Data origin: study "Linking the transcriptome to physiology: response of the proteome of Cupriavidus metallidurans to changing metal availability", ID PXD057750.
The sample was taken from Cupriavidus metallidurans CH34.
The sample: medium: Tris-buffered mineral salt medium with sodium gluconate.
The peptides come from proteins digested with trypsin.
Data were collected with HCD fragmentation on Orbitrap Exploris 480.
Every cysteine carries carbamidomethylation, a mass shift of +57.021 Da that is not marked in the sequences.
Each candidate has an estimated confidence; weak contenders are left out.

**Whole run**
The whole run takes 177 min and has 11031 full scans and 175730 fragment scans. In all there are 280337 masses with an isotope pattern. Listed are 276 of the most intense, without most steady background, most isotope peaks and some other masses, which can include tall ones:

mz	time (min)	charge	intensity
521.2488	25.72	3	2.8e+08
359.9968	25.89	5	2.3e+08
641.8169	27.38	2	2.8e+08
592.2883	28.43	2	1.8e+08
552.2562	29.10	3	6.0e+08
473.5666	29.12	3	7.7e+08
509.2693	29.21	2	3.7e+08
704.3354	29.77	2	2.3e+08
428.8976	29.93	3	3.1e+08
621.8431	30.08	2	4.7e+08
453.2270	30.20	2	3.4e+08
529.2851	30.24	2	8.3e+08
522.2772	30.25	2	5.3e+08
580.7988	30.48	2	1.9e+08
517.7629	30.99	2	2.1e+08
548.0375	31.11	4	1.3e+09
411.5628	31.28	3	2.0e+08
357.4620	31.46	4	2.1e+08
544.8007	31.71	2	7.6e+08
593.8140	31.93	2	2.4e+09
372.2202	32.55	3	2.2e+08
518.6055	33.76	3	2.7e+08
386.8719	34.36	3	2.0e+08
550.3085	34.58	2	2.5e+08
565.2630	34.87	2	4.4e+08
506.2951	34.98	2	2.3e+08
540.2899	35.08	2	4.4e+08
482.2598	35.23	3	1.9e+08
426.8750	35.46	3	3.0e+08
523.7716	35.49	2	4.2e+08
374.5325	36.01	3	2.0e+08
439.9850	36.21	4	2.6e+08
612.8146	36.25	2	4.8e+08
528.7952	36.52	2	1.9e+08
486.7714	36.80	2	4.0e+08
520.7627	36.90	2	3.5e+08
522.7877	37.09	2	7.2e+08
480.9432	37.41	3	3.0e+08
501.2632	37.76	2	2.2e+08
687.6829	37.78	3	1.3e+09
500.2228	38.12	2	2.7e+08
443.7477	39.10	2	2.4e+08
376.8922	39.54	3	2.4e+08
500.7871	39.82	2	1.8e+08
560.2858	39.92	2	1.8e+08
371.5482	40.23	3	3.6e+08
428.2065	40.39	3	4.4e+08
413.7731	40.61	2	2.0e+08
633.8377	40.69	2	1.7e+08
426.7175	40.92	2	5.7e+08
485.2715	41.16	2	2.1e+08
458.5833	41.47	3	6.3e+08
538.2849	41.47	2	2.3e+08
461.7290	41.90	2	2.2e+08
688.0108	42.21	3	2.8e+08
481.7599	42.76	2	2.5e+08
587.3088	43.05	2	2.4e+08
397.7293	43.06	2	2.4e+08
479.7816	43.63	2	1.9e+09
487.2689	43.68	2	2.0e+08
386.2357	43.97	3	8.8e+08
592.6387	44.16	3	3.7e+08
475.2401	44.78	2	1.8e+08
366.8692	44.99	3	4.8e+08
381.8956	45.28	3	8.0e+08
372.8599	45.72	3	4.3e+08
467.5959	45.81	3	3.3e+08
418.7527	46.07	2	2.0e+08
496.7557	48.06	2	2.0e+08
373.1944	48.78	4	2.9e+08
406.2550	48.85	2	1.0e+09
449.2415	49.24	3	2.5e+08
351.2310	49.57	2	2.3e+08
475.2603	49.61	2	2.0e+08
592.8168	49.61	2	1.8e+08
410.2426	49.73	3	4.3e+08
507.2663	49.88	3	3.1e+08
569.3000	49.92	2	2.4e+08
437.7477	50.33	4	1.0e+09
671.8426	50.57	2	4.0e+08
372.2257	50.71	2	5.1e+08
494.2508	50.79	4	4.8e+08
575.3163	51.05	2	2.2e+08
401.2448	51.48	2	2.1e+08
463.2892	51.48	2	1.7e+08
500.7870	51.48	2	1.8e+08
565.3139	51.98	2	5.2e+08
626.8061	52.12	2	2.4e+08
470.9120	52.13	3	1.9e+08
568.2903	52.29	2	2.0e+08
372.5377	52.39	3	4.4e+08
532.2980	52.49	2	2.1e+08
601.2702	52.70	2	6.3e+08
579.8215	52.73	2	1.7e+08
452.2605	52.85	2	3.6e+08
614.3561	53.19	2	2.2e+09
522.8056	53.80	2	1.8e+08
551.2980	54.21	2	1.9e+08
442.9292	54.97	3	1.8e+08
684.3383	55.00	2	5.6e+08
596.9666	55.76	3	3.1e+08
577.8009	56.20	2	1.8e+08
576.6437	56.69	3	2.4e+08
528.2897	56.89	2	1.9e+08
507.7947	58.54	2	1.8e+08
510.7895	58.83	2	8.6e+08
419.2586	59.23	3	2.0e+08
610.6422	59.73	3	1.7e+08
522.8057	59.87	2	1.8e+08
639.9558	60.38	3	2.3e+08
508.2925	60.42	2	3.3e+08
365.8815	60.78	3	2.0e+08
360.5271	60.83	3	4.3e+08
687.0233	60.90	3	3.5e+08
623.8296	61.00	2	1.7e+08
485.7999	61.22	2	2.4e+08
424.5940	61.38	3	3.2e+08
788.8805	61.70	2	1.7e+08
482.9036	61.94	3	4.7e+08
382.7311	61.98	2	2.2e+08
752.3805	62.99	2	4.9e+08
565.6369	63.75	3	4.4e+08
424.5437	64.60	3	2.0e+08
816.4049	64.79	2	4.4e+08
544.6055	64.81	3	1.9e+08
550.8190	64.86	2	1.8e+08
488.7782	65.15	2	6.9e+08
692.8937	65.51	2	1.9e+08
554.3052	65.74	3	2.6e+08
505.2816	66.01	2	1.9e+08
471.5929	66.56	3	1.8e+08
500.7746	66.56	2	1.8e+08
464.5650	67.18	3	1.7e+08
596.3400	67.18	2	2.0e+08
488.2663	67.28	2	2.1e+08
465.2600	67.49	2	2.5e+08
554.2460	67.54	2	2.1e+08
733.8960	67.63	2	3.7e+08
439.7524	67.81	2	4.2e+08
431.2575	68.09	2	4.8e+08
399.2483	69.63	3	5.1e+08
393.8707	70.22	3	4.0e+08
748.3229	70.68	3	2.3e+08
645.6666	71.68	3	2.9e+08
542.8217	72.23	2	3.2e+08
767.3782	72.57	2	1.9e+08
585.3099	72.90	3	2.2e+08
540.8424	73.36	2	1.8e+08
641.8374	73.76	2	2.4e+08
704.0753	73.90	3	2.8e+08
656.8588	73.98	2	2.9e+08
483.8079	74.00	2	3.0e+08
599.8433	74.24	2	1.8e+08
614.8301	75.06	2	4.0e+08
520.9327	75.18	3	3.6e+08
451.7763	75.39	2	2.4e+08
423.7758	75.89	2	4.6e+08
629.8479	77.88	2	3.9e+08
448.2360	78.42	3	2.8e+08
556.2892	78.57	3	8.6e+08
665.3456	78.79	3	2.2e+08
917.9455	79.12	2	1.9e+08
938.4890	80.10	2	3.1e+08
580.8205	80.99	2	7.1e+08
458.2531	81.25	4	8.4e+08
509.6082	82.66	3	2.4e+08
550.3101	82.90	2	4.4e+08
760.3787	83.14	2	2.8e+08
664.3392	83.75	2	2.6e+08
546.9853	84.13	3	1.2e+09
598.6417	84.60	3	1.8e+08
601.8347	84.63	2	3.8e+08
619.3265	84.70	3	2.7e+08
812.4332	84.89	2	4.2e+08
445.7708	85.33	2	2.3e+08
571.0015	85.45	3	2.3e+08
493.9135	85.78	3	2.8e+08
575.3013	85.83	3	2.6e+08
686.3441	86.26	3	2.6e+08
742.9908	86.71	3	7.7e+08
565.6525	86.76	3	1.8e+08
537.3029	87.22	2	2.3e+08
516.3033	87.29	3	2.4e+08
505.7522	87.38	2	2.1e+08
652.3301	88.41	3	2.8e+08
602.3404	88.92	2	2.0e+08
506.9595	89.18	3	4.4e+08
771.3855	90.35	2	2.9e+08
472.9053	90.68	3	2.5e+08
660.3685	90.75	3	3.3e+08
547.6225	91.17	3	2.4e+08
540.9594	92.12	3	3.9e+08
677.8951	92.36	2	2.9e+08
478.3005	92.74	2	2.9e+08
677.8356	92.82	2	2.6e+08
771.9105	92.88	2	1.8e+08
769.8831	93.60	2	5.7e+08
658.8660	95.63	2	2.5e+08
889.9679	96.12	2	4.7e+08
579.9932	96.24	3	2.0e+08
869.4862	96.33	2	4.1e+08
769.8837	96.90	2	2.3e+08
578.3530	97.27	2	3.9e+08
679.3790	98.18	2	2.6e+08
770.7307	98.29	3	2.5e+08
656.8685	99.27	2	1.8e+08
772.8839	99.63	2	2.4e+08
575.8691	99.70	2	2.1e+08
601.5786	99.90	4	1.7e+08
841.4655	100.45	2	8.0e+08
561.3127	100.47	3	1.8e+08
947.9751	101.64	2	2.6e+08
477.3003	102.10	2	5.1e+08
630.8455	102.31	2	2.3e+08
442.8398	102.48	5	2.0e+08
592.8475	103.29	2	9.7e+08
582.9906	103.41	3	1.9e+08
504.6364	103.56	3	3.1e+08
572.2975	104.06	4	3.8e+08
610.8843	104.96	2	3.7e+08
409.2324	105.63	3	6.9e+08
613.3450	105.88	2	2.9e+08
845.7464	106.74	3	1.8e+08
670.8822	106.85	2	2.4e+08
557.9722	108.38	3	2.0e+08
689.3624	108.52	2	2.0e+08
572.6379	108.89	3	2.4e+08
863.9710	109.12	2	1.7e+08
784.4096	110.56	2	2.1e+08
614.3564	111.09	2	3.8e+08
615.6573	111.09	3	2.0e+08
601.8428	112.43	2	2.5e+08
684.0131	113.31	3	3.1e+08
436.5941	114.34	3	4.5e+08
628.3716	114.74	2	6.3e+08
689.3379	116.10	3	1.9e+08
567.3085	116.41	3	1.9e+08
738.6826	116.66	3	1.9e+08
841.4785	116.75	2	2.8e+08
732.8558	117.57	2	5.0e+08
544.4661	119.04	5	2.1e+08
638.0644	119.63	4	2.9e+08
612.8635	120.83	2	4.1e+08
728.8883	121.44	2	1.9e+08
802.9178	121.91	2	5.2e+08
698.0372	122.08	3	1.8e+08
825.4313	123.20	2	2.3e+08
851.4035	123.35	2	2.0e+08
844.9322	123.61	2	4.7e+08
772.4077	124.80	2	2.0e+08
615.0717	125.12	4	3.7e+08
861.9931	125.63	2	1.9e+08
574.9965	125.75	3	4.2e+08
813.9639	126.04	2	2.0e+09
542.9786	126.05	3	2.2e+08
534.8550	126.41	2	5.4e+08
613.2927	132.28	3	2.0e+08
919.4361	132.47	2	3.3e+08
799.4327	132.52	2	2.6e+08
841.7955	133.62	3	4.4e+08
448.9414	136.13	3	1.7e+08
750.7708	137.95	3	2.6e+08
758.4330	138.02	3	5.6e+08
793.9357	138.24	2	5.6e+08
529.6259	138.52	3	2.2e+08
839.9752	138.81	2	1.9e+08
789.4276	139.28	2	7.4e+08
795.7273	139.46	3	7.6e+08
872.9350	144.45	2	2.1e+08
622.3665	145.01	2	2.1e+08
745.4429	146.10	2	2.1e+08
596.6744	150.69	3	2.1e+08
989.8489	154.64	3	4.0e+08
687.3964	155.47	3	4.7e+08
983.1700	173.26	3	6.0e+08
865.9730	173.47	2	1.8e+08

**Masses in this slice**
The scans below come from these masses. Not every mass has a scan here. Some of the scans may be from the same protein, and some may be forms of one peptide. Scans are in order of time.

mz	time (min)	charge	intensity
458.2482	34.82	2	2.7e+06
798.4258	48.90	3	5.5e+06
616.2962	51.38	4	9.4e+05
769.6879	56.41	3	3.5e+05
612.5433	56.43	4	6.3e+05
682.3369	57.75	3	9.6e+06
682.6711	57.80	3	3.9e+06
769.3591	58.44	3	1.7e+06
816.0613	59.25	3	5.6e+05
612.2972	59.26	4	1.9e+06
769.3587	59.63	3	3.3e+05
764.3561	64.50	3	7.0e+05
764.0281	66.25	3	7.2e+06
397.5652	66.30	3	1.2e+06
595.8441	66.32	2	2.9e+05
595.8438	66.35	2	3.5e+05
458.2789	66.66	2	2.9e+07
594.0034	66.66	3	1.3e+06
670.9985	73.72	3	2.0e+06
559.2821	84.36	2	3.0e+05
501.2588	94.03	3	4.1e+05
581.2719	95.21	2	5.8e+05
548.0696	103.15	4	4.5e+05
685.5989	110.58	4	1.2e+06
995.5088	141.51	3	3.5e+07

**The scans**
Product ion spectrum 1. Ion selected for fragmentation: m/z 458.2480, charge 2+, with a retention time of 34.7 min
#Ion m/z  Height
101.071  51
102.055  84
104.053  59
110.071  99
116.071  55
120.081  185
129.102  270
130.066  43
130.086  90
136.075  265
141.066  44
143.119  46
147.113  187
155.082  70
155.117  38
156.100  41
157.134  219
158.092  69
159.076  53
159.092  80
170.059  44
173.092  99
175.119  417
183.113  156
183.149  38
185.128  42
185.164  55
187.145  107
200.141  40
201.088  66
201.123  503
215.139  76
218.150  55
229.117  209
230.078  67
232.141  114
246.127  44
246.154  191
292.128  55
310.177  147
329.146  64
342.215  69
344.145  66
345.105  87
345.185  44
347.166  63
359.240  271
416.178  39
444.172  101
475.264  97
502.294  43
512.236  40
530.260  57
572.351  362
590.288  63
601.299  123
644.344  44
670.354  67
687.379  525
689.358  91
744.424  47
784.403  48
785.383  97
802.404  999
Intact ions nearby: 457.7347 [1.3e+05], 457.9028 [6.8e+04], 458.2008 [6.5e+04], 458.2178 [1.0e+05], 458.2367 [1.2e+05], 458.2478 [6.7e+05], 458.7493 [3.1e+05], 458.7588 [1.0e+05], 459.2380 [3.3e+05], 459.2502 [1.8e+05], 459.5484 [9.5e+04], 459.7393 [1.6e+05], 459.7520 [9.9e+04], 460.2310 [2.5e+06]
Sequences that fit: {"IDDNVIAR": "99%"}
Protein: Acetate kinase (ackA2, Q1LQX8)
Annotated peaks:
- 802.404: y7
- 687.379: y6
- 201.123: a2
- 175.119: y1
- 572.351: y5
- 359.240: y3
- 157.134: internal IA-28
- 229.117: b2
- 246.154: y2
- 444.172: internal DDNV
- 785.383: y7-17
- 345.105: internal DDN
- 158.092: y1-17
- 342.215: y3-17
- 230.078: internal DN
- 344.145: b3
- 329.146: internal DNV
- 185.128: internal IA

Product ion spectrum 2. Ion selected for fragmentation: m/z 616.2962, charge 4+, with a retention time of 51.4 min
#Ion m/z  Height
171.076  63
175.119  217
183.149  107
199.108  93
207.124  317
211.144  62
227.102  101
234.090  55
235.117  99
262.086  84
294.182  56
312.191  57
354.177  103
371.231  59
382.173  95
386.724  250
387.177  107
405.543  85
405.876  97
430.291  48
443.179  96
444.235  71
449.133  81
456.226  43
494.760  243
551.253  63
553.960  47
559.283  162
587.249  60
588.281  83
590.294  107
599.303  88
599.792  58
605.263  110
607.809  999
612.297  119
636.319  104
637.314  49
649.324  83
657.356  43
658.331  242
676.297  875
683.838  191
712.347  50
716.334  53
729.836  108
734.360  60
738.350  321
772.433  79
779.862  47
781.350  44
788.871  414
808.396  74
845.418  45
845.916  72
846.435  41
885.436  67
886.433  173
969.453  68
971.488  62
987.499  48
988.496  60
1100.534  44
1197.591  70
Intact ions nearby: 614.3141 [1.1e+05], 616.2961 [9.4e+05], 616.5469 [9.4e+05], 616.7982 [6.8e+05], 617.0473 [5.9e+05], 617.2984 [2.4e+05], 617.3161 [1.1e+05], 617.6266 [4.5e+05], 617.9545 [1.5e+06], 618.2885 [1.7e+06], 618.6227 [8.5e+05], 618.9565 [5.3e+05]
Sequences that fit: {"KVM[Oxidation]DDAPLTCTPETDVNEVRR": "99%"}
Protein: CBS domain-containing protein (Rmet_1135, Q1LPA5)
Annotated peaks:
- 607.809: y10(2+)
- 676.297: b6
- 788.871: y13(2+)
- 738.350: y12(2+)
- 386.724: y6(2+)
- 494.760: y8(2+)
- 658.331: y11(2+)
- 175.119: y1
- 886.433: b8
- 559.283: y9(2+)
- 612.297: b6-64
- 605.263: b5
- 729.836: y12-17(2+)
- 387.177: b7(2+)
- 227.102: internal PE
- 405.876: y10(3+) isotope
- 443.179: internal PETD
- 199.108: internal TP
- 599.303: y10-17(2+)
- 405.543: y10(3+)
- 262.086: internal TC
- 649.324: y11-18(2+)
- 449.133: internal M[Oxidation]DDA
- 772.433: y6
- 845.916: y14(2+) isotope
- 444.235: y7(2+)
- 1197.591: y10-17
- 885.436: y15-17(2+)
- 211.144: b2-17
- 971.488: y8-17
- 587.249: b5-18
- 312.191: internal PLT
- 294.182: internal PLT-18
- 234.090: internal TC-28
- 430.291: y3
- 779.862: y13-18(2+)
- 845.418: y14(2+)
- 1100.534: y9-17

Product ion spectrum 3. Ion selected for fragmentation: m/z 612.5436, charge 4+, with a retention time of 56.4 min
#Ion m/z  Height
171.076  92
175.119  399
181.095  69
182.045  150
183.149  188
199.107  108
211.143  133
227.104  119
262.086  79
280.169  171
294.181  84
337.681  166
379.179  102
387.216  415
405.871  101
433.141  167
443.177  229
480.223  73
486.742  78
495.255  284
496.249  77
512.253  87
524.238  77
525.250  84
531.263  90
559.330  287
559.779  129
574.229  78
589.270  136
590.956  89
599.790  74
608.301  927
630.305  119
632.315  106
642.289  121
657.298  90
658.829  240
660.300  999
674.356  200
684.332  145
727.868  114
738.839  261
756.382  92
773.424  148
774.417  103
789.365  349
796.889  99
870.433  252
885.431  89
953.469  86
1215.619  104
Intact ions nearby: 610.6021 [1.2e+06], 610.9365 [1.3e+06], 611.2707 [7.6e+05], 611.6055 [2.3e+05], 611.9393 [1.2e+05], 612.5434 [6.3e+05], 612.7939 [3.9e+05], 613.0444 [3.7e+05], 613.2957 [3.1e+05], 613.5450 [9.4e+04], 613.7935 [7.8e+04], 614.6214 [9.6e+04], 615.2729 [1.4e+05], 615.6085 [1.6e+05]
Sequences that fit: {"KVMDDAPLTCTPETDVN[Deamidated]EVRR": "99%"}
Protein: CBS domain-containing protein (Rmet_1135, Q1LPA5)
Annotated peaks:
- 660.300: b6
- 608.301: y10(2+)
- 387.216: y6(2+)
- 175.119: y1
- 789.365: y13(2+)
- 559.330: y4
- 495.255: y8(2+)
- 738.839: y12(2+)
- 870.433: b8
- 658.829: y11(2+)
- 443.177: internal PETD
- 674.356: y5
- 280.169: y4(2+)
- 433.141: internal MDDA
- 337.681: y5(2+)
- 773.424: y6
- 589.270: b5
- 211.143: b2-17
- 559.779: y9(2+)
- 642.289: b6-18
- 227.104: internal PE
- 199.107: internal TP
- 379.179: b7(2+)
- 405.871: y10(3+)
- 885.431: y15-18(2+)
- 953.469: b9-18
- 262.086: internal TC
- 486.742: y8-17(2+)
- 599.790: y10-17(2+)
- 181.095: internal TP-18

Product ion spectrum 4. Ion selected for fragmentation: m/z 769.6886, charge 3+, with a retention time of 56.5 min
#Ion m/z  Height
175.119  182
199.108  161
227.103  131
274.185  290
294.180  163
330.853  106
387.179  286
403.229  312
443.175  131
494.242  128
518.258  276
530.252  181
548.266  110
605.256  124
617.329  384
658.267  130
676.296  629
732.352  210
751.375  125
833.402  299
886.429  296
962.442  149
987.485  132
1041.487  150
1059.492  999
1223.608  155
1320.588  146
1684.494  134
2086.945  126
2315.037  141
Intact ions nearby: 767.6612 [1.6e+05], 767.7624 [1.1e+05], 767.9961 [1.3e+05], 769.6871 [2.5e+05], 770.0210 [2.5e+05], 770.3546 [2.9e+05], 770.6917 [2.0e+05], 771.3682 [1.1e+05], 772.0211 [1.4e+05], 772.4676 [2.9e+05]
Against scan 2, the neutral mass is about 155.11 Da lighter. The peaks in common include that scan's b5, b6, b7(2+), b8 and y1. Moved by the same mass, divided by the ion's charge: scan 2's y6 to 617.329 (y5 here), y10(2+) to 530.252 (y9(2+) here).
Sequences that fit: {"KVM[Oxidation]DDAPLTCTPETDVN[Deamidated]EVR": "99%"}
Protein: CBS domain-containing protein (Rmet_1135, Q1LPA5)
Annotated peaks:
- 1059.492: y9
- 676.296: b6
- 617.329: y5
- 403.229: y3
- 833.402: y7
- 886.429: b8
- 274.185: y2
- 387.179: b7(2+)
- 518.258: y4
- 732.352: y6
- 175.119: y1
- 530.252: y9(2+)
- 199.108: internal TP
- 1041.487: y9-18
- 962.442: y8
- 1320.588: y11
- 987.485: b9
- 227.103: internal PE
- 443.175: internal PETD
- 494.242: b9(2+)
- 605.256: b5

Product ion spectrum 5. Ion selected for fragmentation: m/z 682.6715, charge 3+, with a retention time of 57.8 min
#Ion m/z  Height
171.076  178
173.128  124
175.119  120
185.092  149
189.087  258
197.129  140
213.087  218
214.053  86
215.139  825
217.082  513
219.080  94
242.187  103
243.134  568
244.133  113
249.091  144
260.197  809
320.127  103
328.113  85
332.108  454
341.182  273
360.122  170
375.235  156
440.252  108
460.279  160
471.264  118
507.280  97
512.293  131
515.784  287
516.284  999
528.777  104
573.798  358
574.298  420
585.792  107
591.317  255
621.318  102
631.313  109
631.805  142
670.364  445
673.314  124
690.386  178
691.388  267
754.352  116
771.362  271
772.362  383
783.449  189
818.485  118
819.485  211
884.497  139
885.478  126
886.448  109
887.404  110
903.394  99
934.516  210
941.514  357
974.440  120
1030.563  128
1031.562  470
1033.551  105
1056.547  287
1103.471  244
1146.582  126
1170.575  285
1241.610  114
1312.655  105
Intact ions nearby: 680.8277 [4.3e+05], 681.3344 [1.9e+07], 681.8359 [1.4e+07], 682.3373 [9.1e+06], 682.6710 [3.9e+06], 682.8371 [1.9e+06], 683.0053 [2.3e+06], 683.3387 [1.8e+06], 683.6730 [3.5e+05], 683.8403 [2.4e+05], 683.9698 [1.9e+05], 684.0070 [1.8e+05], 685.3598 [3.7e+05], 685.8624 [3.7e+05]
Sequences that fit: {"EIIETM[Oxidation]AANN[Deamidated]GTLGTHSIR selected as M+1": "90%"}
Protein: CBS domain-containing protein (Rmet_1135, Q1LPA5)
Annotated peaks:
- 215.139: a2
- 243.134: b2
- 670.364: y6
- 772.362: y15-17(2+)
- 941.514: y9
- 1056.547: y10
- 1170.575: y11
- 783.449: y7
- 375.235: y3
- 884.497: y8
- 512.293: y4
- 175.119: y1
- 471.264: y9(2+)
- 1241.610: y12
- 585.792: y11(2+)
- 1312.655: y13
- 528.777: y10(2+)
- 320.127: internal TM[Oxidation]A
- 621.318: y12(2+)

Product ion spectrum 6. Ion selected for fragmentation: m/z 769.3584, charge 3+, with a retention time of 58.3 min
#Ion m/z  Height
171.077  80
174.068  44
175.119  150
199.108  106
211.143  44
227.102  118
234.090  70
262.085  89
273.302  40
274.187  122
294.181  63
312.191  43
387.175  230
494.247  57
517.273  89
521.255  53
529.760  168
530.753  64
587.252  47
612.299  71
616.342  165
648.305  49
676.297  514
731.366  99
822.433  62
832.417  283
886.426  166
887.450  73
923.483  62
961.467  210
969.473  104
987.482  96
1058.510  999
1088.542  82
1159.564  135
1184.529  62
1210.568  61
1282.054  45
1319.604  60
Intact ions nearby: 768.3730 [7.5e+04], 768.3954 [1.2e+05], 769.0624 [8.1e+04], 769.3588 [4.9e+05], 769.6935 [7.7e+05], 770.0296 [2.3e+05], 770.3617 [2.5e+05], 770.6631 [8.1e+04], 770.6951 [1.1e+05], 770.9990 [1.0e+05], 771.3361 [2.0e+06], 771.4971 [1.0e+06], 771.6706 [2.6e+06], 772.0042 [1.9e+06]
Compared with scan 4, the neutral mass is about 0.99 Da lighter. Shared peaks include that scan's b6, b7(2+), b8, b9, b9(2+), y1 and y2. Moved by the same mass: that scan's y4 to 517.273, y5 to 616.342, y6 to 731.366, y7 to 832.417, y8 to 961.467.
Sequences that fit: {"KVM[Oxidation]DDAPLTCTPETDVNEVR": "99%"}
Protein: CBS domain-containing protein (Rmet_1135, Q1LPA5)
Annotated peaks:
- 1058.510: y9
- 676.297: b6
- 832.417: y7
- 387.175: b7(2+)
- 961.467: y8
- 529.760: y9(2+)
- 886.426: b8
- 616.342: y5
- 175.119: y1
- 1159.564: y10
- 274.187: y2
- 227.102: internal PE
- 199.108: internal TP
- 969.473: b9-18
- 731.366: y6
- 987.482: b9
- 262.085: internal TC
- 517.273: y4
- 612.299: b6-64
- 234.090: internal TC-28
- 294.181: internal PLT-18
- 822.433: b8-64
- 923.483: b9-64
- 1319.604: y11
- 494.247: b9(2+)
- 521.255: y9-17(2+)
- 648.305: a6
- 587.252: b5-18
- 211.143: b2-17
- 312.191: internal PLT

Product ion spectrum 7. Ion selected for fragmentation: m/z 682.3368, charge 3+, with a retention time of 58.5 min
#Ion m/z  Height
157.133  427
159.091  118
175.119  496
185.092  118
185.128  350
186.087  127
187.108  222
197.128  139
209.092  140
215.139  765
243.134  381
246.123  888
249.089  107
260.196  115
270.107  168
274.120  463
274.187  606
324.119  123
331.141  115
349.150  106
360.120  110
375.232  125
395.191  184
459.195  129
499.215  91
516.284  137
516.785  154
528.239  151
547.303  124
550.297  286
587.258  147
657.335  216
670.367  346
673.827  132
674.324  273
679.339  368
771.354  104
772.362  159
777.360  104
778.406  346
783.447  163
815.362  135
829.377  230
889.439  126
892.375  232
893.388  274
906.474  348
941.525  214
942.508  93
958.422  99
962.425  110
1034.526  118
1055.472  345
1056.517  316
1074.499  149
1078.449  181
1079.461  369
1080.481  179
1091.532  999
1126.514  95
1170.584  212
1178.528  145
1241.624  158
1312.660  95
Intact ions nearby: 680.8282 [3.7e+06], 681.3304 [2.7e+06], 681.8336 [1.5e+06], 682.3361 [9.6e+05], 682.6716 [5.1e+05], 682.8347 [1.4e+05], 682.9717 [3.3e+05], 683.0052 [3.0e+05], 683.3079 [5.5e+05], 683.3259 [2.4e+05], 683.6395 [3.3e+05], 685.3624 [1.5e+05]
Sequences that fit: {"EIIETM[Oxidation]AANN[Deamidated]GTLGTHSIR": "80%", "EIIETM[Oxidation]AAN[Deamidated]NGTLGTHSIR": "15%"}
These differ only in where the modification sits.
Protein: CBS domain-containing protein (Rmet_1135, Q1LPA5)
Annotated peaks for the leading candidate:
- 215.139: a2
- 175.119: y1
- 243.134: b2
- 670.367: y6
- 1170.584: y11
- 783.447: y7
- 772.362: y15-17(2+)
- 1241.624: y12
- 375.232: y3
- 1312.660: y13

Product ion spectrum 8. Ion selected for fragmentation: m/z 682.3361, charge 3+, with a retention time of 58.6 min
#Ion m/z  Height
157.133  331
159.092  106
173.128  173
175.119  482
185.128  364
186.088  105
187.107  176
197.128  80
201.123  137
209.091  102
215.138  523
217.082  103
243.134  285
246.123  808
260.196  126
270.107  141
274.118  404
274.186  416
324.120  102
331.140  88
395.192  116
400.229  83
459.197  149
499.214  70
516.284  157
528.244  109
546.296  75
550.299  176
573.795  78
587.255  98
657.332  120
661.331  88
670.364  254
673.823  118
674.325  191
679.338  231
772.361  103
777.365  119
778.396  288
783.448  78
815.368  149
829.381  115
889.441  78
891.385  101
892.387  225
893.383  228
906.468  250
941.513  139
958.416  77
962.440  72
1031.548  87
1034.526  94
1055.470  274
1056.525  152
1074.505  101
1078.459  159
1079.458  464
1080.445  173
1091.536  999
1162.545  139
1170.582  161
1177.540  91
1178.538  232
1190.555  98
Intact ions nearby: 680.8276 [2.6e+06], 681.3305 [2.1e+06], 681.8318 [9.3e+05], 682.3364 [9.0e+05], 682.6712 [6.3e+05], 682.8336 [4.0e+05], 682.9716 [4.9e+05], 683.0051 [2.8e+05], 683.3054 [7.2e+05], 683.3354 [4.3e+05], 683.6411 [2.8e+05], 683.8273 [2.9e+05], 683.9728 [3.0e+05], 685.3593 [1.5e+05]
Sequences that fit: {"EIIETM[Oxidation]AANN[Deamidated]GTLGTHSIR": "75%"}
Protein: CBS domain-containing protein (Rmet_1135, Q1LPA5), if the peptide is right
Annotated peaks:
- 215.138: a2
- 175.119: y1
- 243.134: b2
- 670.364: y6
- 1170.582: y11
- 941.513: y9
- 772.361: y15-17(2+)
- 783.448: y7

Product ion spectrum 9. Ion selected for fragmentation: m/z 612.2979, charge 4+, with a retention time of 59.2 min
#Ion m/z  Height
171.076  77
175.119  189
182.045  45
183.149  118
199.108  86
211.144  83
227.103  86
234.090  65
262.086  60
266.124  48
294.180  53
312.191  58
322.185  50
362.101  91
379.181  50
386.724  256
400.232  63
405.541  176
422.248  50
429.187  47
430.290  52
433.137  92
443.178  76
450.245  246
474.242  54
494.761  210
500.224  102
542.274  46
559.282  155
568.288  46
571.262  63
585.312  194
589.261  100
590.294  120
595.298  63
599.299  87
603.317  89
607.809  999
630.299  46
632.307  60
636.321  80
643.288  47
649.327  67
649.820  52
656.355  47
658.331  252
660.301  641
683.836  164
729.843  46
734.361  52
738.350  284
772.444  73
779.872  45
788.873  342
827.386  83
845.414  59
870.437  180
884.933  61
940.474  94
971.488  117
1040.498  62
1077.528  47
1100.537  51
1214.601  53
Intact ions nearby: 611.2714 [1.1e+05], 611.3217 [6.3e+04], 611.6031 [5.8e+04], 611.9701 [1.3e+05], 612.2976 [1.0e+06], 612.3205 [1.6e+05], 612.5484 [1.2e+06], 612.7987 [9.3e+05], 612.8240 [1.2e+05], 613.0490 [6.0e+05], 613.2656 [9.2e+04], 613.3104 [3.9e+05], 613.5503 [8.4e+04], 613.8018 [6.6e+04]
Relative to scan 3, the neutral mass is about 0.98 Da lighter. Recurring here: scan 3's b5, b6, b7(2+), b8 and y1. Moved by the same mass, divided by the ion's charge: that scan's y6 to 772.444, y6(2+) to 386.724, y8(2+) to 494.761, y9(2+) to 559.282, y10(2+) to 607.809.
Sequences that fit: {"KVMDDAPLTCTPETDVNEVRR": "99%"}
Protein: CBS domain-containing protein (Rmet_1135, Q1LPA5)
Annotated peaks:
- 607.809: y10(2+)
- 660.301: b6
- 788.873: y13(2+)
- 738.350: y12(2+)
- 386.724: y6(2+)
- 658.331: y11(2+)
- 494.761: y8(2+)
- 175.119: y1
- 870.437: b8
- 405.541: y10(3+)
- 559.282: y9(2+)
- 971.488: b9
- 589.261: b5
- 433.137: internal MDDA
- 362.101: internal MDD
- 599.299: y10-17(2+)
- 199.108: internal TP
- 227.103: internal PE
- 211.144: b2-17
- 443.178: internal PETD
- 772.444: y6
- 649.327: y11-18(2+)
- 234.090: internal TC-28
- 571.262: b5-18
- 884.933: y15-18(2+)
- 632.307: a6
- 262.086: internal TC
- 845.414: y14(2+)
- 312.191: internal PLT
- 474.242: b4
- 294.180: internal PLT-18
- 1214.601: y10
- 649.820: y11-17(2+)
- 430.290: y3
- 1100.537: y9-17
- 379.181: b7(2+)
- 656.355: y5-17
- 729.843: b13(2+)
- 779.872: y13-18(2+)

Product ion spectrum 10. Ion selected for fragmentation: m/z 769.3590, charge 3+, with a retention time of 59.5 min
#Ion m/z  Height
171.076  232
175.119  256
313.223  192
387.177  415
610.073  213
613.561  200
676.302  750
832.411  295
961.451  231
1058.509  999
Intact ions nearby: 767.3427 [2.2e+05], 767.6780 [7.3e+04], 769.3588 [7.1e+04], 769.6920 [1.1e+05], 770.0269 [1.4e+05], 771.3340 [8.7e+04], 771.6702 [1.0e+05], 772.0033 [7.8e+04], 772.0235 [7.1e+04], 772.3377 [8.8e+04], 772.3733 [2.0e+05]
Same precursor as scan 6. Shared peaks include that scan's b6, b7(2+), y1, y7, y8 and y9.
Sequences that fit: {"KVM[Oxidation]DDAPLTCTPETDVNEVR": "90%"}
Protein: CBS domain-containing protein (Rmet_1135, Q1LPA5)
Annotated peaks:
- 1058.509: y9
- 676.302: b6
- 387.177: b7(2+)
- 832.411: y7
- 175.119: y1
- 961.451: y8

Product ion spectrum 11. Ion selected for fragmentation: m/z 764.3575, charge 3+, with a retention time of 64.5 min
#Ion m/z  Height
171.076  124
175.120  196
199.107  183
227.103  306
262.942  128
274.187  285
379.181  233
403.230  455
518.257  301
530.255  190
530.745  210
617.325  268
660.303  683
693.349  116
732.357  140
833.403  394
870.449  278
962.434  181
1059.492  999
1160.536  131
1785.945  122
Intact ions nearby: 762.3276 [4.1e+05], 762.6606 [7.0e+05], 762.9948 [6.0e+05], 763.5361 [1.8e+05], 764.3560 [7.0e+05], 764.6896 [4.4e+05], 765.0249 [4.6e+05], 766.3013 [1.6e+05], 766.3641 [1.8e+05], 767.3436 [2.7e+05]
Relative to scan 4, this peptide measures about 15.99 Da lighter. Recurring here: that scan's y3, y4, y5, y6, y7, y8, y9 and y9(2+). Shifted by that mass, divided by the ion's charge: that scan's b6 to 660.303, b7(2+) to 379.181, b8 to 870.449.
Sequences that fit: {"KVMDDAPLTCTPETDVN[Deamidated]EVR": "99%"}
Protein: CBS domain-containing protein (Rmet_1135, Q1LPA5)
Annotated peaks:
- 1059.492: y9
- 660.303: b6
- 403.230: y3
- 833.403: y7
- 227.103: internal PE
- 518.257: y4
- 274.187: y2
- 870.449: b8
- 617.325: y5
- 379.181: b7(2+)
- 175.120: y1
- 530.255: y9(2+)
- 199.107: internal TP
- 962.434: y8
- 732.357: y6
- 1160.536: y10

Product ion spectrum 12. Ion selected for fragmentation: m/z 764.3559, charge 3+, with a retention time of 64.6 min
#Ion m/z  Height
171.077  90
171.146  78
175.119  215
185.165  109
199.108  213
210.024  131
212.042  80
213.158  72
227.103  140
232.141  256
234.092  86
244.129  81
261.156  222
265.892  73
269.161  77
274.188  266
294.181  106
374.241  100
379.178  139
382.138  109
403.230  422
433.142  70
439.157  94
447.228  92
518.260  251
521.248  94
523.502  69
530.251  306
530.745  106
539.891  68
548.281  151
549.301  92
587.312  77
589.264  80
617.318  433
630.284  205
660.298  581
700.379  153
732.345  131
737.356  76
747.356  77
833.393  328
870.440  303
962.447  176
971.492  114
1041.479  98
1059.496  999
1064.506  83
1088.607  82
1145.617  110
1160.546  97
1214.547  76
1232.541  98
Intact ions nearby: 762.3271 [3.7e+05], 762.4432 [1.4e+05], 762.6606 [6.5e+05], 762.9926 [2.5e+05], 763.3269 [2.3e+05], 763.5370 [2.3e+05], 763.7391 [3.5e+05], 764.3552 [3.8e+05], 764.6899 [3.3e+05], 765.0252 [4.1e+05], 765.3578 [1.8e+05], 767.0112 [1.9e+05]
Same precursor as scan 11 and at about the same time. Shared peaks include scan 11's y4, y5, y6, y7, y8, y9, y9(2+) and y10.
Sequences that fit: {"KVMDDAPLTCTPETDVN[Deamidated]EVR": "99%"}
Protein: CBS domain-containing protein (Rmet_1135, Q1LPA5)
Annotated peaks:
- 1059.496: y9
- 660.298: b6
- 617.318: y5
- 403.230: y3
- 833.393: y7
- 530.251: y9(2+)
- 870.440: b8
- 274.188: y2
- 518.260: y4
- 175.119: y1
- 199.108: internal TP
- 962.447: y8
- 227.103: internal PE
- 379.178: b7(2+)
- 732.345: y6
- 971.492: b9
- 1232.541: b11
- 1041.479: y9-18
- 1160.546: y10
- 521.248: y9-18(2+)
- 589.264: b5
- 1214.547: b11-18
- 433.142: internal MDDA

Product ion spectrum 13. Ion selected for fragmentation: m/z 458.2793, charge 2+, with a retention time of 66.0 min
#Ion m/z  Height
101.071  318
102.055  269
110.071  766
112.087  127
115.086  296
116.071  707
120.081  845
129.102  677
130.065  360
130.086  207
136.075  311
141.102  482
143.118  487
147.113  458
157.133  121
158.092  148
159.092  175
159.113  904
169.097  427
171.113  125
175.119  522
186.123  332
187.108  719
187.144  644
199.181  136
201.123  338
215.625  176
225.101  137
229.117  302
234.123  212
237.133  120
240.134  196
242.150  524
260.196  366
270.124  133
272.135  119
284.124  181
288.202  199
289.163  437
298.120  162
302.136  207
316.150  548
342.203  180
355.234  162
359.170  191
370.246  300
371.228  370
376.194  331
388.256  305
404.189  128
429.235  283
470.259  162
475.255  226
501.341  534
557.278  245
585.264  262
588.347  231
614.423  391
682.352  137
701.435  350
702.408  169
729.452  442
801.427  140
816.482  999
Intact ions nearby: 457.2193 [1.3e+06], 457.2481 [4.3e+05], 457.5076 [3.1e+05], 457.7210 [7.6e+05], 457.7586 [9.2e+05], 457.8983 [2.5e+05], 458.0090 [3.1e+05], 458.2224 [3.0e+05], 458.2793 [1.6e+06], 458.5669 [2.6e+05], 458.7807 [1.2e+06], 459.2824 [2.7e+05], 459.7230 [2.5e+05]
Sequences that fit: {"VSDILQLK": "99%"}
Protein: CBS domain-containing protein (Rmet_1135, Q1LPA5)
Annotated peaks:
- 816.482: y7
- 159.113: a2
- 187.108: b2
- 129.102: y1-18
- 316.150: internal SDI
- 501.341: y4
- 147.113: y1
- 729.452: y6
- 169.097: b2-18
- 614.423: y5
- 371.228: y3-17
- 260.196: y2
- 101.071: Imm-Q
- 388.256: y3
- 370.246: y3-18
- 429.235: internal SDIL
- 302.136: b3
- 130.086: y1-17
- 284.124: b3-18
- 342.203: internal DIL
- 470.259: internal DILQ
- 355.234: internal ILQ

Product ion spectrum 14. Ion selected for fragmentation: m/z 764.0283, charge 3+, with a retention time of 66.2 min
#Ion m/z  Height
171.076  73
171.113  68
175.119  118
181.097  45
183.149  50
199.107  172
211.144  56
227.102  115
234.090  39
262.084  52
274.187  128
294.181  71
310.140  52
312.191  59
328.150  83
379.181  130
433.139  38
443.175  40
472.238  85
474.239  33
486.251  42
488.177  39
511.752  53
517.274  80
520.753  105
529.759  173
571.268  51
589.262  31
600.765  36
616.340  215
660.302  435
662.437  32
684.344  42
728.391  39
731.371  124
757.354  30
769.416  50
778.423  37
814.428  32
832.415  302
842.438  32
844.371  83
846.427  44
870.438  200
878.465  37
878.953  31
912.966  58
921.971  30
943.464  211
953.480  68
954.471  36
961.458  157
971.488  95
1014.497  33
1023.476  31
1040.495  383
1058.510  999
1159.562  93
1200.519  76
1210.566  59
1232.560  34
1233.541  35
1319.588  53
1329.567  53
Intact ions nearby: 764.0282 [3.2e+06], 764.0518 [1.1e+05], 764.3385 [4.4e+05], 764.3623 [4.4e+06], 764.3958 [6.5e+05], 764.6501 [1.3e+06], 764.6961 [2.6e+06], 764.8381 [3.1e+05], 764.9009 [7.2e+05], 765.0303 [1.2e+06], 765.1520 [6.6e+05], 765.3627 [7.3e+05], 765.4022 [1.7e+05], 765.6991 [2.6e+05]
Relative to scan 12, the neutral mass is about 0.98 Da lighter. Recurring here: scan 12's b5, b6, b7(2+), b8, b9, b11, y1 and y2. Moved by the same mass: scan 12's y4 to 517.274, y5 to 616.340, y6 to 731.371, y7 to 832.415, y8 to 961.458.
Sequences that fit: {"KVMDDAPLTCTPETDVNEVR": "99%"}
Protein: CBS domain-containing protein (Rmet_1135, Q1LPA5)
Annotated peaks:
- 1058.510: y9
- 660.302: b6
- 1040.495: y9-18
- 832.415: y7
- 616.340: y5
- 870.438: b8
- 529.759: y9(2+)
- 199.107: internal TP
- 961.458: y8
- 379.181: b7(2+)
- 274.187: y2
- 731.371: y6
- 175.119: y1
- 227.102: internal PE
- 520.753: y9-18(2+)
- 971.488: b9
- 1159.562: y10
- 328.150: internal TPE
- 517.274: y4
- 294.181: internal PLT-18
- 171.113: internal TP-28
- 953.480: b9-18
- 312.191: internal PLT
- 211.144: b2-17
- 1319.588: y11
- 310.140: internal TPE-18
- 262.084: internal TC
- 181.097: internal TP-18
- 486.251: b9(2+)
- 443.175: internal PETD
- 488.177: internal CTPE
- 234.090: internal TC-28
- 433.139: internal MDDA
- 1232.560: b11
- 474.239: b4
- 842.438: a8
- 589.262: b5
- 757.354: b7

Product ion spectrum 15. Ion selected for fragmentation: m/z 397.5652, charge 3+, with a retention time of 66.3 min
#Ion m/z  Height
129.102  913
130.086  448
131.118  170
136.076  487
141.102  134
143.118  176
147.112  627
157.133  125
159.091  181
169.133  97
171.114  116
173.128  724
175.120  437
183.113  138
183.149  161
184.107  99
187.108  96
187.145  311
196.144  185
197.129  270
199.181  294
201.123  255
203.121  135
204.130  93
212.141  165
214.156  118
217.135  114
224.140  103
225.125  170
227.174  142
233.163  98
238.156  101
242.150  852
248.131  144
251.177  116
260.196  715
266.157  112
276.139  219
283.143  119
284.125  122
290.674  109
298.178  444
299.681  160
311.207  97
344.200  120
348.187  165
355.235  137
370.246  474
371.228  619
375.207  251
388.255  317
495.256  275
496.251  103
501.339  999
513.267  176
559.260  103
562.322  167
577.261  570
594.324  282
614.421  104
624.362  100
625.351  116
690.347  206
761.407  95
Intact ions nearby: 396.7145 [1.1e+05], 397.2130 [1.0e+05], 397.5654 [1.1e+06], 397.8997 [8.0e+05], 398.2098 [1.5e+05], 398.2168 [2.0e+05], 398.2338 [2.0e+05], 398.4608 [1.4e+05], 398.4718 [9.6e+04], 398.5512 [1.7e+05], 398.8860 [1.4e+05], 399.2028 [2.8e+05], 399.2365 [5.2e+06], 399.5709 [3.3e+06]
Compared with scan 13, this peptide measures about 275.13 Da heavier. Recurring here: that scan's y1, y2, y3, y4 and y5. Shifted by that mass: that scan's b3 to 577.261 (b5 here).
Sequences that fit: {"M[Oxidation]KVSDILQLK": "99%"}
Protein: CBS domain-containing protein (Rmet_1135, Q1LPA5)
Annotated peaks:
- 501.339: y4
- 129.102: y1-18
- 260.196: y2
- 147.112: y1
- 371.228: y3-17
- 577.261: b5
- 370.246: y3-18
- 130.086: y1-17
- 388.255: y3
- 375.207: b3
- 276.139: b2
- 690.347: b6
- 513.267: b5-64
- 212.141: b2-64
- 355.235: internal ILQ
- 251.177: y4(2+)
- 614.421: y5
- 559.260: b5-18
- 311.207: b3-64

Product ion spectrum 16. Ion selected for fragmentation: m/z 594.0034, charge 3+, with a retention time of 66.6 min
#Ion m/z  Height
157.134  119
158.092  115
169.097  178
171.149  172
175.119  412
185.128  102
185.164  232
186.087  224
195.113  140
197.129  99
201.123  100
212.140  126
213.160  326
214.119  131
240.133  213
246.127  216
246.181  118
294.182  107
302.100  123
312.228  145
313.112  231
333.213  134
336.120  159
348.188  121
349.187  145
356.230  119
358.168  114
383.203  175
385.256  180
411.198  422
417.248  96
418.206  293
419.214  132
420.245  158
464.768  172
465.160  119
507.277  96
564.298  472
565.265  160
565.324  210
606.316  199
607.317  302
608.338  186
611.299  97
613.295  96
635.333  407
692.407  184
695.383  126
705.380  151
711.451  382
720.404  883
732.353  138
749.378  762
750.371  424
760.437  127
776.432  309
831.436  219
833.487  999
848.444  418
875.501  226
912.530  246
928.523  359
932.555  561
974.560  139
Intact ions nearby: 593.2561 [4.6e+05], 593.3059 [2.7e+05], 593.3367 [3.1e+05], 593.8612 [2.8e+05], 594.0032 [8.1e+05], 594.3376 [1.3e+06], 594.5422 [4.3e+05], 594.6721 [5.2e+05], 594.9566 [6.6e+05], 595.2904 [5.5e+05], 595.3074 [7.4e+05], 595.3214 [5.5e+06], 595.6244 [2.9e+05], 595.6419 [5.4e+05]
Sequences that fit: {"TTAHPVILVVNAGSSSVK": "99%"}
Protein: Acetate kinase (ackA2, Q1LQX8)
Annotated peaks:
- 833.487: b8
- 720.404: b7
- 749.378: y8
- 932.555: b9
- 564.298: y6
- 411.198: b4
- 848.444: y9
- 635.333: y7
- 213.160: internal VI
- 607.317: b6
- 185.164: internal VI-28
- 186.087: internal NA
- 692.407: a7
- 383.203: a4
- 420.245: y4
- 312.228: internal LVV
- 732.353: y8-17
- 333.213: y3
- 214.119: internal VN
- 246.181: y2
- 158.092: internal NA-28
- 197.129: internal PV
- 417.248: b8(2+)
- 507.277: y5

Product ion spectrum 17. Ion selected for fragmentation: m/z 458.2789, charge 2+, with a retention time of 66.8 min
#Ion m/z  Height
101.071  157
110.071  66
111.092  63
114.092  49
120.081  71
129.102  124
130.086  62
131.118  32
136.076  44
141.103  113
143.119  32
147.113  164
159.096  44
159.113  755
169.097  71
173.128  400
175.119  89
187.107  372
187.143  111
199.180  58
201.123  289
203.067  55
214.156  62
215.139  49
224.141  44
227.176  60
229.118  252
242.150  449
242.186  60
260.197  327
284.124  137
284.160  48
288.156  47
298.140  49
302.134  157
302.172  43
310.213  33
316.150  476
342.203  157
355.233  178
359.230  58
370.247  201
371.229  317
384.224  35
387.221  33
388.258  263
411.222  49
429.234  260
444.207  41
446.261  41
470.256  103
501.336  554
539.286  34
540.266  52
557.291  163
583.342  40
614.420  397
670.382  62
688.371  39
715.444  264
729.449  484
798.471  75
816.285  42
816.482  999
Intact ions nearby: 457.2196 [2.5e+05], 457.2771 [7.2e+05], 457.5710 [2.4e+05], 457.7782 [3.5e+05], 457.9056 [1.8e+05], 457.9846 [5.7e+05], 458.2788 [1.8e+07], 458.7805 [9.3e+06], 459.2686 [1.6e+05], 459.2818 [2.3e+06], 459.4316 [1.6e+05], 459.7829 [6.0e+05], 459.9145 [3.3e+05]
Same precursor as scan 13. Shared peaks include that scan's b3, y1, y2, y3, y4, y5, y6 and y7.
Sequences that fit: {"VSDILQLK": "99%"}
Protein: CBS domain-containing protein (Rmet_1135, Q1LPA5)
Annotated peaks:
- 816.482: y7
- 159.113: a2
- 501.336: y4
- 729.449: y6
- 316.150: internal SDI
- 242.150: internal LQ
- 614.420: y5
- 187.107: b2
- 260.197: y2
- 371.229: y3-17
- 201.123: internal DI-28
- 388.258: y3
- 429.234: internal SDIL
- 229.118: internal DI
- 370.247: y3-18
- 355.233: internal ILQ
- 147.113: y1
- 101.071: Imm-Q
- 302.134: b3
- 342.203: internal DIL
- 284.124: b3-18
- 129.102: y1-18
- 798.471: y7-18
- 169.097: b2-18
- 214.156: internal LQ-28
- 130.086: y1-17
- 242.186: y2-18
- 227.176: internal IL
- 199.180: internal IL-28
- 203.067: internal SD
- 298.140: internal SDI-18

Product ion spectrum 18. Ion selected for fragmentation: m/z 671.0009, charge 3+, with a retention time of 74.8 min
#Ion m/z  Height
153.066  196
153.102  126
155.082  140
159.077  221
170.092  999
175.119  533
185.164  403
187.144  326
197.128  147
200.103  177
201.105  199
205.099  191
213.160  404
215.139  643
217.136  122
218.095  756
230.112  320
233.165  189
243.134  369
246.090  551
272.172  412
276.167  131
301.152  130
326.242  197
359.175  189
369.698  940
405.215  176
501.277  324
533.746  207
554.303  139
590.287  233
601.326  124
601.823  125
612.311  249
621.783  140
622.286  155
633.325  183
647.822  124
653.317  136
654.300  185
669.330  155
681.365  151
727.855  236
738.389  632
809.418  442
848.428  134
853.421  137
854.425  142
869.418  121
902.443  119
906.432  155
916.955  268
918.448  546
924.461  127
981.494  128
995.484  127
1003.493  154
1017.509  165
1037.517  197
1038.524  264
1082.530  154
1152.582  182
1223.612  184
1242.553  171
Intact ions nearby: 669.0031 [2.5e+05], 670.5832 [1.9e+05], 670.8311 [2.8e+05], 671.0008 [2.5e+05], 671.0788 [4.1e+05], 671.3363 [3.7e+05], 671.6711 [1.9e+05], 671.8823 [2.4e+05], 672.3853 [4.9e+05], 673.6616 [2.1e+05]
Sequences that fit: {"EIIETMAANN[Ammonia-loss]GTLGTHSIR": "25%", "EIIETMAAN[Ammonia-loss]NGTLGTHSIR": "5%"}
These differ only in where the modification sits.
Protein: CBS domain-containing protein (Rmet_1135, Q1LPA5), if the peptide is right
Annotated peaks for the leading candidate:
- 215.139: a2
- 175.119: y1
- 243.134: b2
- 1038.524: y10
- 612.311: y12(2+)
- 1223.612: y12
- 1152.582: y11

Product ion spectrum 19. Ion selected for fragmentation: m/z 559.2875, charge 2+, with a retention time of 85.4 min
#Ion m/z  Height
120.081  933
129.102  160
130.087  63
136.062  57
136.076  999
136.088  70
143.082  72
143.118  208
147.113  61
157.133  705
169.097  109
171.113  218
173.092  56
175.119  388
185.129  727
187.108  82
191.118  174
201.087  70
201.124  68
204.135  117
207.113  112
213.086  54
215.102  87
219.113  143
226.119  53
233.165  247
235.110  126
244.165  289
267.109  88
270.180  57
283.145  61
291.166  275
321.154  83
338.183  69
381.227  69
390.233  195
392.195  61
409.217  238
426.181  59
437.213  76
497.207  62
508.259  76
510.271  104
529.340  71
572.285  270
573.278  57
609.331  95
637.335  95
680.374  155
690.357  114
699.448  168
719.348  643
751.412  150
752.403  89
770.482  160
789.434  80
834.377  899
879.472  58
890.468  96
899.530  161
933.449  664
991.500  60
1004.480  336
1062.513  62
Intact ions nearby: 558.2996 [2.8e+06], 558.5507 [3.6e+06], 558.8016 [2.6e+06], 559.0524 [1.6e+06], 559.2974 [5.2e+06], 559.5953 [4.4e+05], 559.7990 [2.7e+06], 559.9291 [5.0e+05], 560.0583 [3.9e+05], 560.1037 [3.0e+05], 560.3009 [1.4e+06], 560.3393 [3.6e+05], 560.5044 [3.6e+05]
Sequences that fit: {"LAVDFYAYR": "99%"}
Protein: Acetate kinase (ackA2, Q1LQX8)
Annotated peaks:
- 136.076: Imm-Y
- 120.081: Imm-F
- 834.377: y6
- 185.129: b2
- 157.133: a2
- 933.449: y7
- 719.348: y5
- 175.119: y1
- 1004.480: y8
- 572.285: y4
- 409.217: y3
- 171.113: internal AV
- 143.118: internal AV-28
- 235.110: internal YA
- 207.113: internal YA-28
- 215.102: internal VD
- 321.154: y2-17
- 187.108: internal VD-28
- 338.183: y2
- 497.207: internal DFYA
- 392.195: y3-17
Probable second peptide in the scan: LFTEGIHVPAGEAYAAVEHPK (4+), giving y1 147.113, y2 244.165, y3 381.227, y4 510.271, y6 680.374, y7 751.412

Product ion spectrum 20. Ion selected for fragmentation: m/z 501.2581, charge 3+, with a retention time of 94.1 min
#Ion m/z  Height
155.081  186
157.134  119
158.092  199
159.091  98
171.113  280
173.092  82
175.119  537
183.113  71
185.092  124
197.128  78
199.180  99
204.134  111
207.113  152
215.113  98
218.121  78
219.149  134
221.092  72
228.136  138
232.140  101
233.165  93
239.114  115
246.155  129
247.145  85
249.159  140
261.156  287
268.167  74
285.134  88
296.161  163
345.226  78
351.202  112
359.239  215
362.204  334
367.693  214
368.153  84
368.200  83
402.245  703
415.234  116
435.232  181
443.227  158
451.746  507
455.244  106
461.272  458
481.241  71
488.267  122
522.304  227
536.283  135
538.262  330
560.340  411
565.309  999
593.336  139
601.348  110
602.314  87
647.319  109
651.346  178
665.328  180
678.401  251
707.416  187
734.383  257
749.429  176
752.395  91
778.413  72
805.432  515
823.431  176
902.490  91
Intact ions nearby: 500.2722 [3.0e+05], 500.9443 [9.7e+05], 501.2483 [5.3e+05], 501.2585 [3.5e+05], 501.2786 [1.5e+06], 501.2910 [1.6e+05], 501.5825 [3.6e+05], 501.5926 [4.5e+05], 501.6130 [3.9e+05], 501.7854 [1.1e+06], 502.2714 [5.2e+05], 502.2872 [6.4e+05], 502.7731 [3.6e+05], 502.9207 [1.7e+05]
Sequences that fit: {"FGFHGLSYAYIAR": "75%"}
Protein: Acetate kinase (ackA2, Q1LQX8), if the peptide is right
Annotated peaks:
- 175.119: y1
- 522.304: y4
- 359.239: y3
- 158.092: y1-17
- 593.336: y5
- 246.155: y2
Probable second peptide in the scan: HTEIGLTAIYGIGR (3+), giving y2 232.140, b2 239.114, y3 345.226, b3 368.153, y4 402.245, b4 481.241, b5 538.262, y5 565.309, b6 651.346, y7 749.429, b7 752.395, b8 823.431

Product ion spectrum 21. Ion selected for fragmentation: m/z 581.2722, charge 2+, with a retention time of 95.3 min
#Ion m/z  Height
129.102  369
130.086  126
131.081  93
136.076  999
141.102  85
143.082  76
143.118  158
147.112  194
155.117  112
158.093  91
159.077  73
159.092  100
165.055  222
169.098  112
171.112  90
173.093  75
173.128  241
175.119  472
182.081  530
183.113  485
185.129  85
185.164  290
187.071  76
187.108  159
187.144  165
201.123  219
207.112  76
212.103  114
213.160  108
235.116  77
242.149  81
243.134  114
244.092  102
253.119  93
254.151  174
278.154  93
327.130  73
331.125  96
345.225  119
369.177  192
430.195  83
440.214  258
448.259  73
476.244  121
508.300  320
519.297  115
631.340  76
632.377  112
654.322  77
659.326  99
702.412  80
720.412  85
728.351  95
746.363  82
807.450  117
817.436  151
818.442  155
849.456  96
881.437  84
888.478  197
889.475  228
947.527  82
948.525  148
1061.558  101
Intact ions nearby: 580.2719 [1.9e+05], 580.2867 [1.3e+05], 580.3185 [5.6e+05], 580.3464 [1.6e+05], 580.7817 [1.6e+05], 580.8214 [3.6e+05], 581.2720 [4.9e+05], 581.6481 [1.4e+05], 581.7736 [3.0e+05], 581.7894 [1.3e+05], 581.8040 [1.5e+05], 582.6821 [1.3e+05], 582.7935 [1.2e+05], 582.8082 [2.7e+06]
Sequences that fit: {"FGFHGLSYAY": "80%"}
Protein: Acetate kinase (ackA2, Q1LQX8), if the peptide is right
Annotated peaks:
- 136.076: Imm-Y
- 182.081: y1
- 659.326: b6
- 728.351: b7-18
- 253.119: y2
- 746.363: b7

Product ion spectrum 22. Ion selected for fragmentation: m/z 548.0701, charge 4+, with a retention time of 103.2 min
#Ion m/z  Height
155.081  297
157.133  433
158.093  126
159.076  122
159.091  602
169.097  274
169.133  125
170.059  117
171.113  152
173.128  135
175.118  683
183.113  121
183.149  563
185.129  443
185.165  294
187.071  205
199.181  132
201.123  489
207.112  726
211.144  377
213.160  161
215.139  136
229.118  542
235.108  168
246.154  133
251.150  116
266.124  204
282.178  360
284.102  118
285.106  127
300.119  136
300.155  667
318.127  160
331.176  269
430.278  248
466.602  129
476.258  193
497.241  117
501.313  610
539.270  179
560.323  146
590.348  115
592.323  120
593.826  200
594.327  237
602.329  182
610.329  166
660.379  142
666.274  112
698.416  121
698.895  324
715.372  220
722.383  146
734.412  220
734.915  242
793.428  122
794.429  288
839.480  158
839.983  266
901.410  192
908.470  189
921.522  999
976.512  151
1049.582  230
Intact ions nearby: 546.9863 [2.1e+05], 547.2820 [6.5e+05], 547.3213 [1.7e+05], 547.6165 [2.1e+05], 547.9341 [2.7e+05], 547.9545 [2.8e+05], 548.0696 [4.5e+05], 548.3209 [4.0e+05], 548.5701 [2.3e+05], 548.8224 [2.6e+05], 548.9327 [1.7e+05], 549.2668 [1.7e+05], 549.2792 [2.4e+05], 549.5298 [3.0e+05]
Sequences that fit: {"LDALVPLAPLHQPHNLTAIR": "90%"}
Protein: Acetate kinase (ackA2, Q1LQX8)
Annotated peaks:
- 921.522: y8
- 175.118: y1
- 300.155: b3
- 229.118: b2
- 201.123: a2
- 282.178: internal PLA
- 698.895: y12(2+)
- 839.983: y15(2+) isotope
- 734.915: y13(2+) isotope
- 594.327: y10(2+) isotope
- 1049.582: y9
- 734.412: y13(2+)
- 593.826: y10(2+)
- 476.258: internal PLHQ
- 839.480: y15(2+)
- 158.093: y1-17

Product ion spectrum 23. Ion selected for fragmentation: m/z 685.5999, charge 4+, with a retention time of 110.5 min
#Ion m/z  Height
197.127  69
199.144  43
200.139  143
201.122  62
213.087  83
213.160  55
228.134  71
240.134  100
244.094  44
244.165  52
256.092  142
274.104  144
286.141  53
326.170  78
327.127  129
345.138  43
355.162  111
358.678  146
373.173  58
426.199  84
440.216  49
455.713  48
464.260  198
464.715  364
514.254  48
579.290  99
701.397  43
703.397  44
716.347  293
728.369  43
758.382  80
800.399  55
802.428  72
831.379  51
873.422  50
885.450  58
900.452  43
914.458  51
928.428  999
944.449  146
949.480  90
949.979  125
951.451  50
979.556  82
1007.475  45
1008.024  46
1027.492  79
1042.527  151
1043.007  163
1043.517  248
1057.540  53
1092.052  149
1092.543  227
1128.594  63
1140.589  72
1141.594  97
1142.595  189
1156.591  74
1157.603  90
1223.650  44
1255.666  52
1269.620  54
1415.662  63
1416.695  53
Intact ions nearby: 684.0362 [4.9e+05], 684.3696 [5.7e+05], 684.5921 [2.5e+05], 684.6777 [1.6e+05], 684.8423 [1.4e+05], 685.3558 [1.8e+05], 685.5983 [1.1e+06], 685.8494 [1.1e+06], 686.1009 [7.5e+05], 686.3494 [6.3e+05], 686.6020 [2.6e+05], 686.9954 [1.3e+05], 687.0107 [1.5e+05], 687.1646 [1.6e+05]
Sequences that fit: {"LADGTVVADERFPVELVPDHDAAFR": "99%"}
Protein: Acetate kinase (ackA2, Q1LQX8)
Annotated peaks:
- 928.428: y8
- 464.715: y8(2+)
- 716.347: y6
- 464.260: y4
- 1042.527: y18(2+)
- 1092.052: y19(2+)
- 358.678: y6(2+)
- 274.104: internal DGT
- 256.092: internal DGT-18
- 949.979: y16(2+) isotope
- 579.290: y5
- 1141.594: y20(2+)
- 949.480: y16(2+)
- 213.087: internal PD
- 1027.492: y9
- 326.170: internal PVE
- 1140.589: y10
- 197.127: internal PV
- 201.122: internal TV
- 373.173: internal DGTV
- 213.160: internal LV
- 800.399: b15(2+)
- 1269.620: y11
- 286.141: internal VAD
- 831.379: y7
- 440.216: b5-18
- 455.713: y8-18(2+)
- 514.254: y9(2+)
- 244.094: internal ADG
- 728.369: y19(3+)
- 199.144: internal VV

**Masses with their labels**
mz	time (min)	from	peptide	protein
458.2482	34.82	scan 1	IDDNVIAR	ackA2
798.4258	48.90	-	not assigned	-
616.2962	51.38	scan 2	KVM[Oxidation]DDAPLTCTPETDVNEVRR	CBS domain-containing protein (Q1LPA5)
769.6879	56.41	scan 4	KVM[Oxidation]DDAPLTCTPETDVN[Deamidated]EVR	CBS domain-containing protein (Q1LPA5)
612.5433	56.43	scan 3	KVMDDAPLTCTPETDVN[Deamidated]EVRR	CBS domain-containing protein (Q1LPA5)
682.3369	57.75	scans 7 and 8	EIIETM[Oxidation]AANN[Deamidated]GTLGTHSIR (site uncertain)	CBS domain-containing protein (Q1LPA5)
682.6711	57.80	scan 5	EIIETM[Oxidation]AANN[Deamidated]GTLGTHSIR selected as M+1	CBS domain-containing protein (Q1LPA5)
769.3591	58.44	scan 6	KVM[Oxidation]DDAPLTCTPETDVNEVR	CBS domain-containing protein (Q1LPA5)
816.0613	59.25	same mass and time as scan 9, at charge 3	KVMDDAPLTCTPETDVNEVRR	CBS domain-containing protein (Q1LPA5)
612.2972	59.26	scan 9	KVMDDAPLTCTPETDVNEVRR	CBS domain-containing protein (Q1LPA5)
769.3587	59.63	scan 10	KVM[Oxidation]DDAPLTCTPETDVNEVR	CBS domain-containing protein (Q1LPA5)
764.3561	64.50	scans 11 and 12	KVMDDAPLTCTPETDVN[Deamidated]EVR	CBS domain-containing protein (Q1LPA5)
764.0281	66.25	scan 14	KVMDDAPLTCTPETDVNEVR	CBS domain-containing protein (Q1LPA5)
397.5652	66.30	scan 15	M[Oxidation]KVSDILQLK	CBS domain-containing protein (Q1LPA5)
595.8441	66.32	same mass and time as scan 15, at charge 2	M[Oxidation]KVSDILQLK	CBS domain-containing protein (Q1LPA5)
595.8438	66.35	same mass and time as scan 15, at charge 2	M[Oxidation]KVSDILQLK	CBS domain-containing protein (Q1LPA5)
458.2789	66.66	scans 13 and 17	VSDILQLK	CBS domain-containing protein (Q1LPA5)
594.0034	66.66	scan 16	TTAHPVILVVNAGSSSVK	ackA2
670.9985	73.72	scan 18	EIIETMAANN[Ammonia-loss]GTLGTHSIR (only a guess)	CBS domain-containing protein (Q1LPA5), if the peptide is right
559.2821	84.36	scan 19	LAVDFYAYR	ackA2
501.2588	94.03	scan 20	FGFHGLSYAYIAR (uncertain)	ackA2, if the peptide is right
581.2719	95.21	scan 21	FGFHGLSYAY (uncertain)	ackA2, if the peptide is right
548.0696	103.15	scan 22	LDALVPLAPLHQPHNLTAIR	ackA2
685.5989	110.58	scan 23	LADGTVVADERFPVELVPDHDAAFR	ackA2
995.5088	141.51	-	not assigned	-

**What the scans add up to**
- Scans 1, 16, 19, 22 and 23: 5 peptides of Acetate kinase (ackA2, Q1LQX8). These scans cover residues 2-19, 58-82, 117-144 and 306-314 of its 405 residues. Scans 20 and 21 may belong here too.
- Scans 2, 3, 4, 5, 6, 7, 9, 10, 11, 12, 13, 14, 15 and 17: 5 peptides of CBS domain-containing protein (Rmet_1135, Q1LPA5). These scans cover residues 1-10 and 54-93 of its 151 residues. Scans 8 and 18 may belong here too.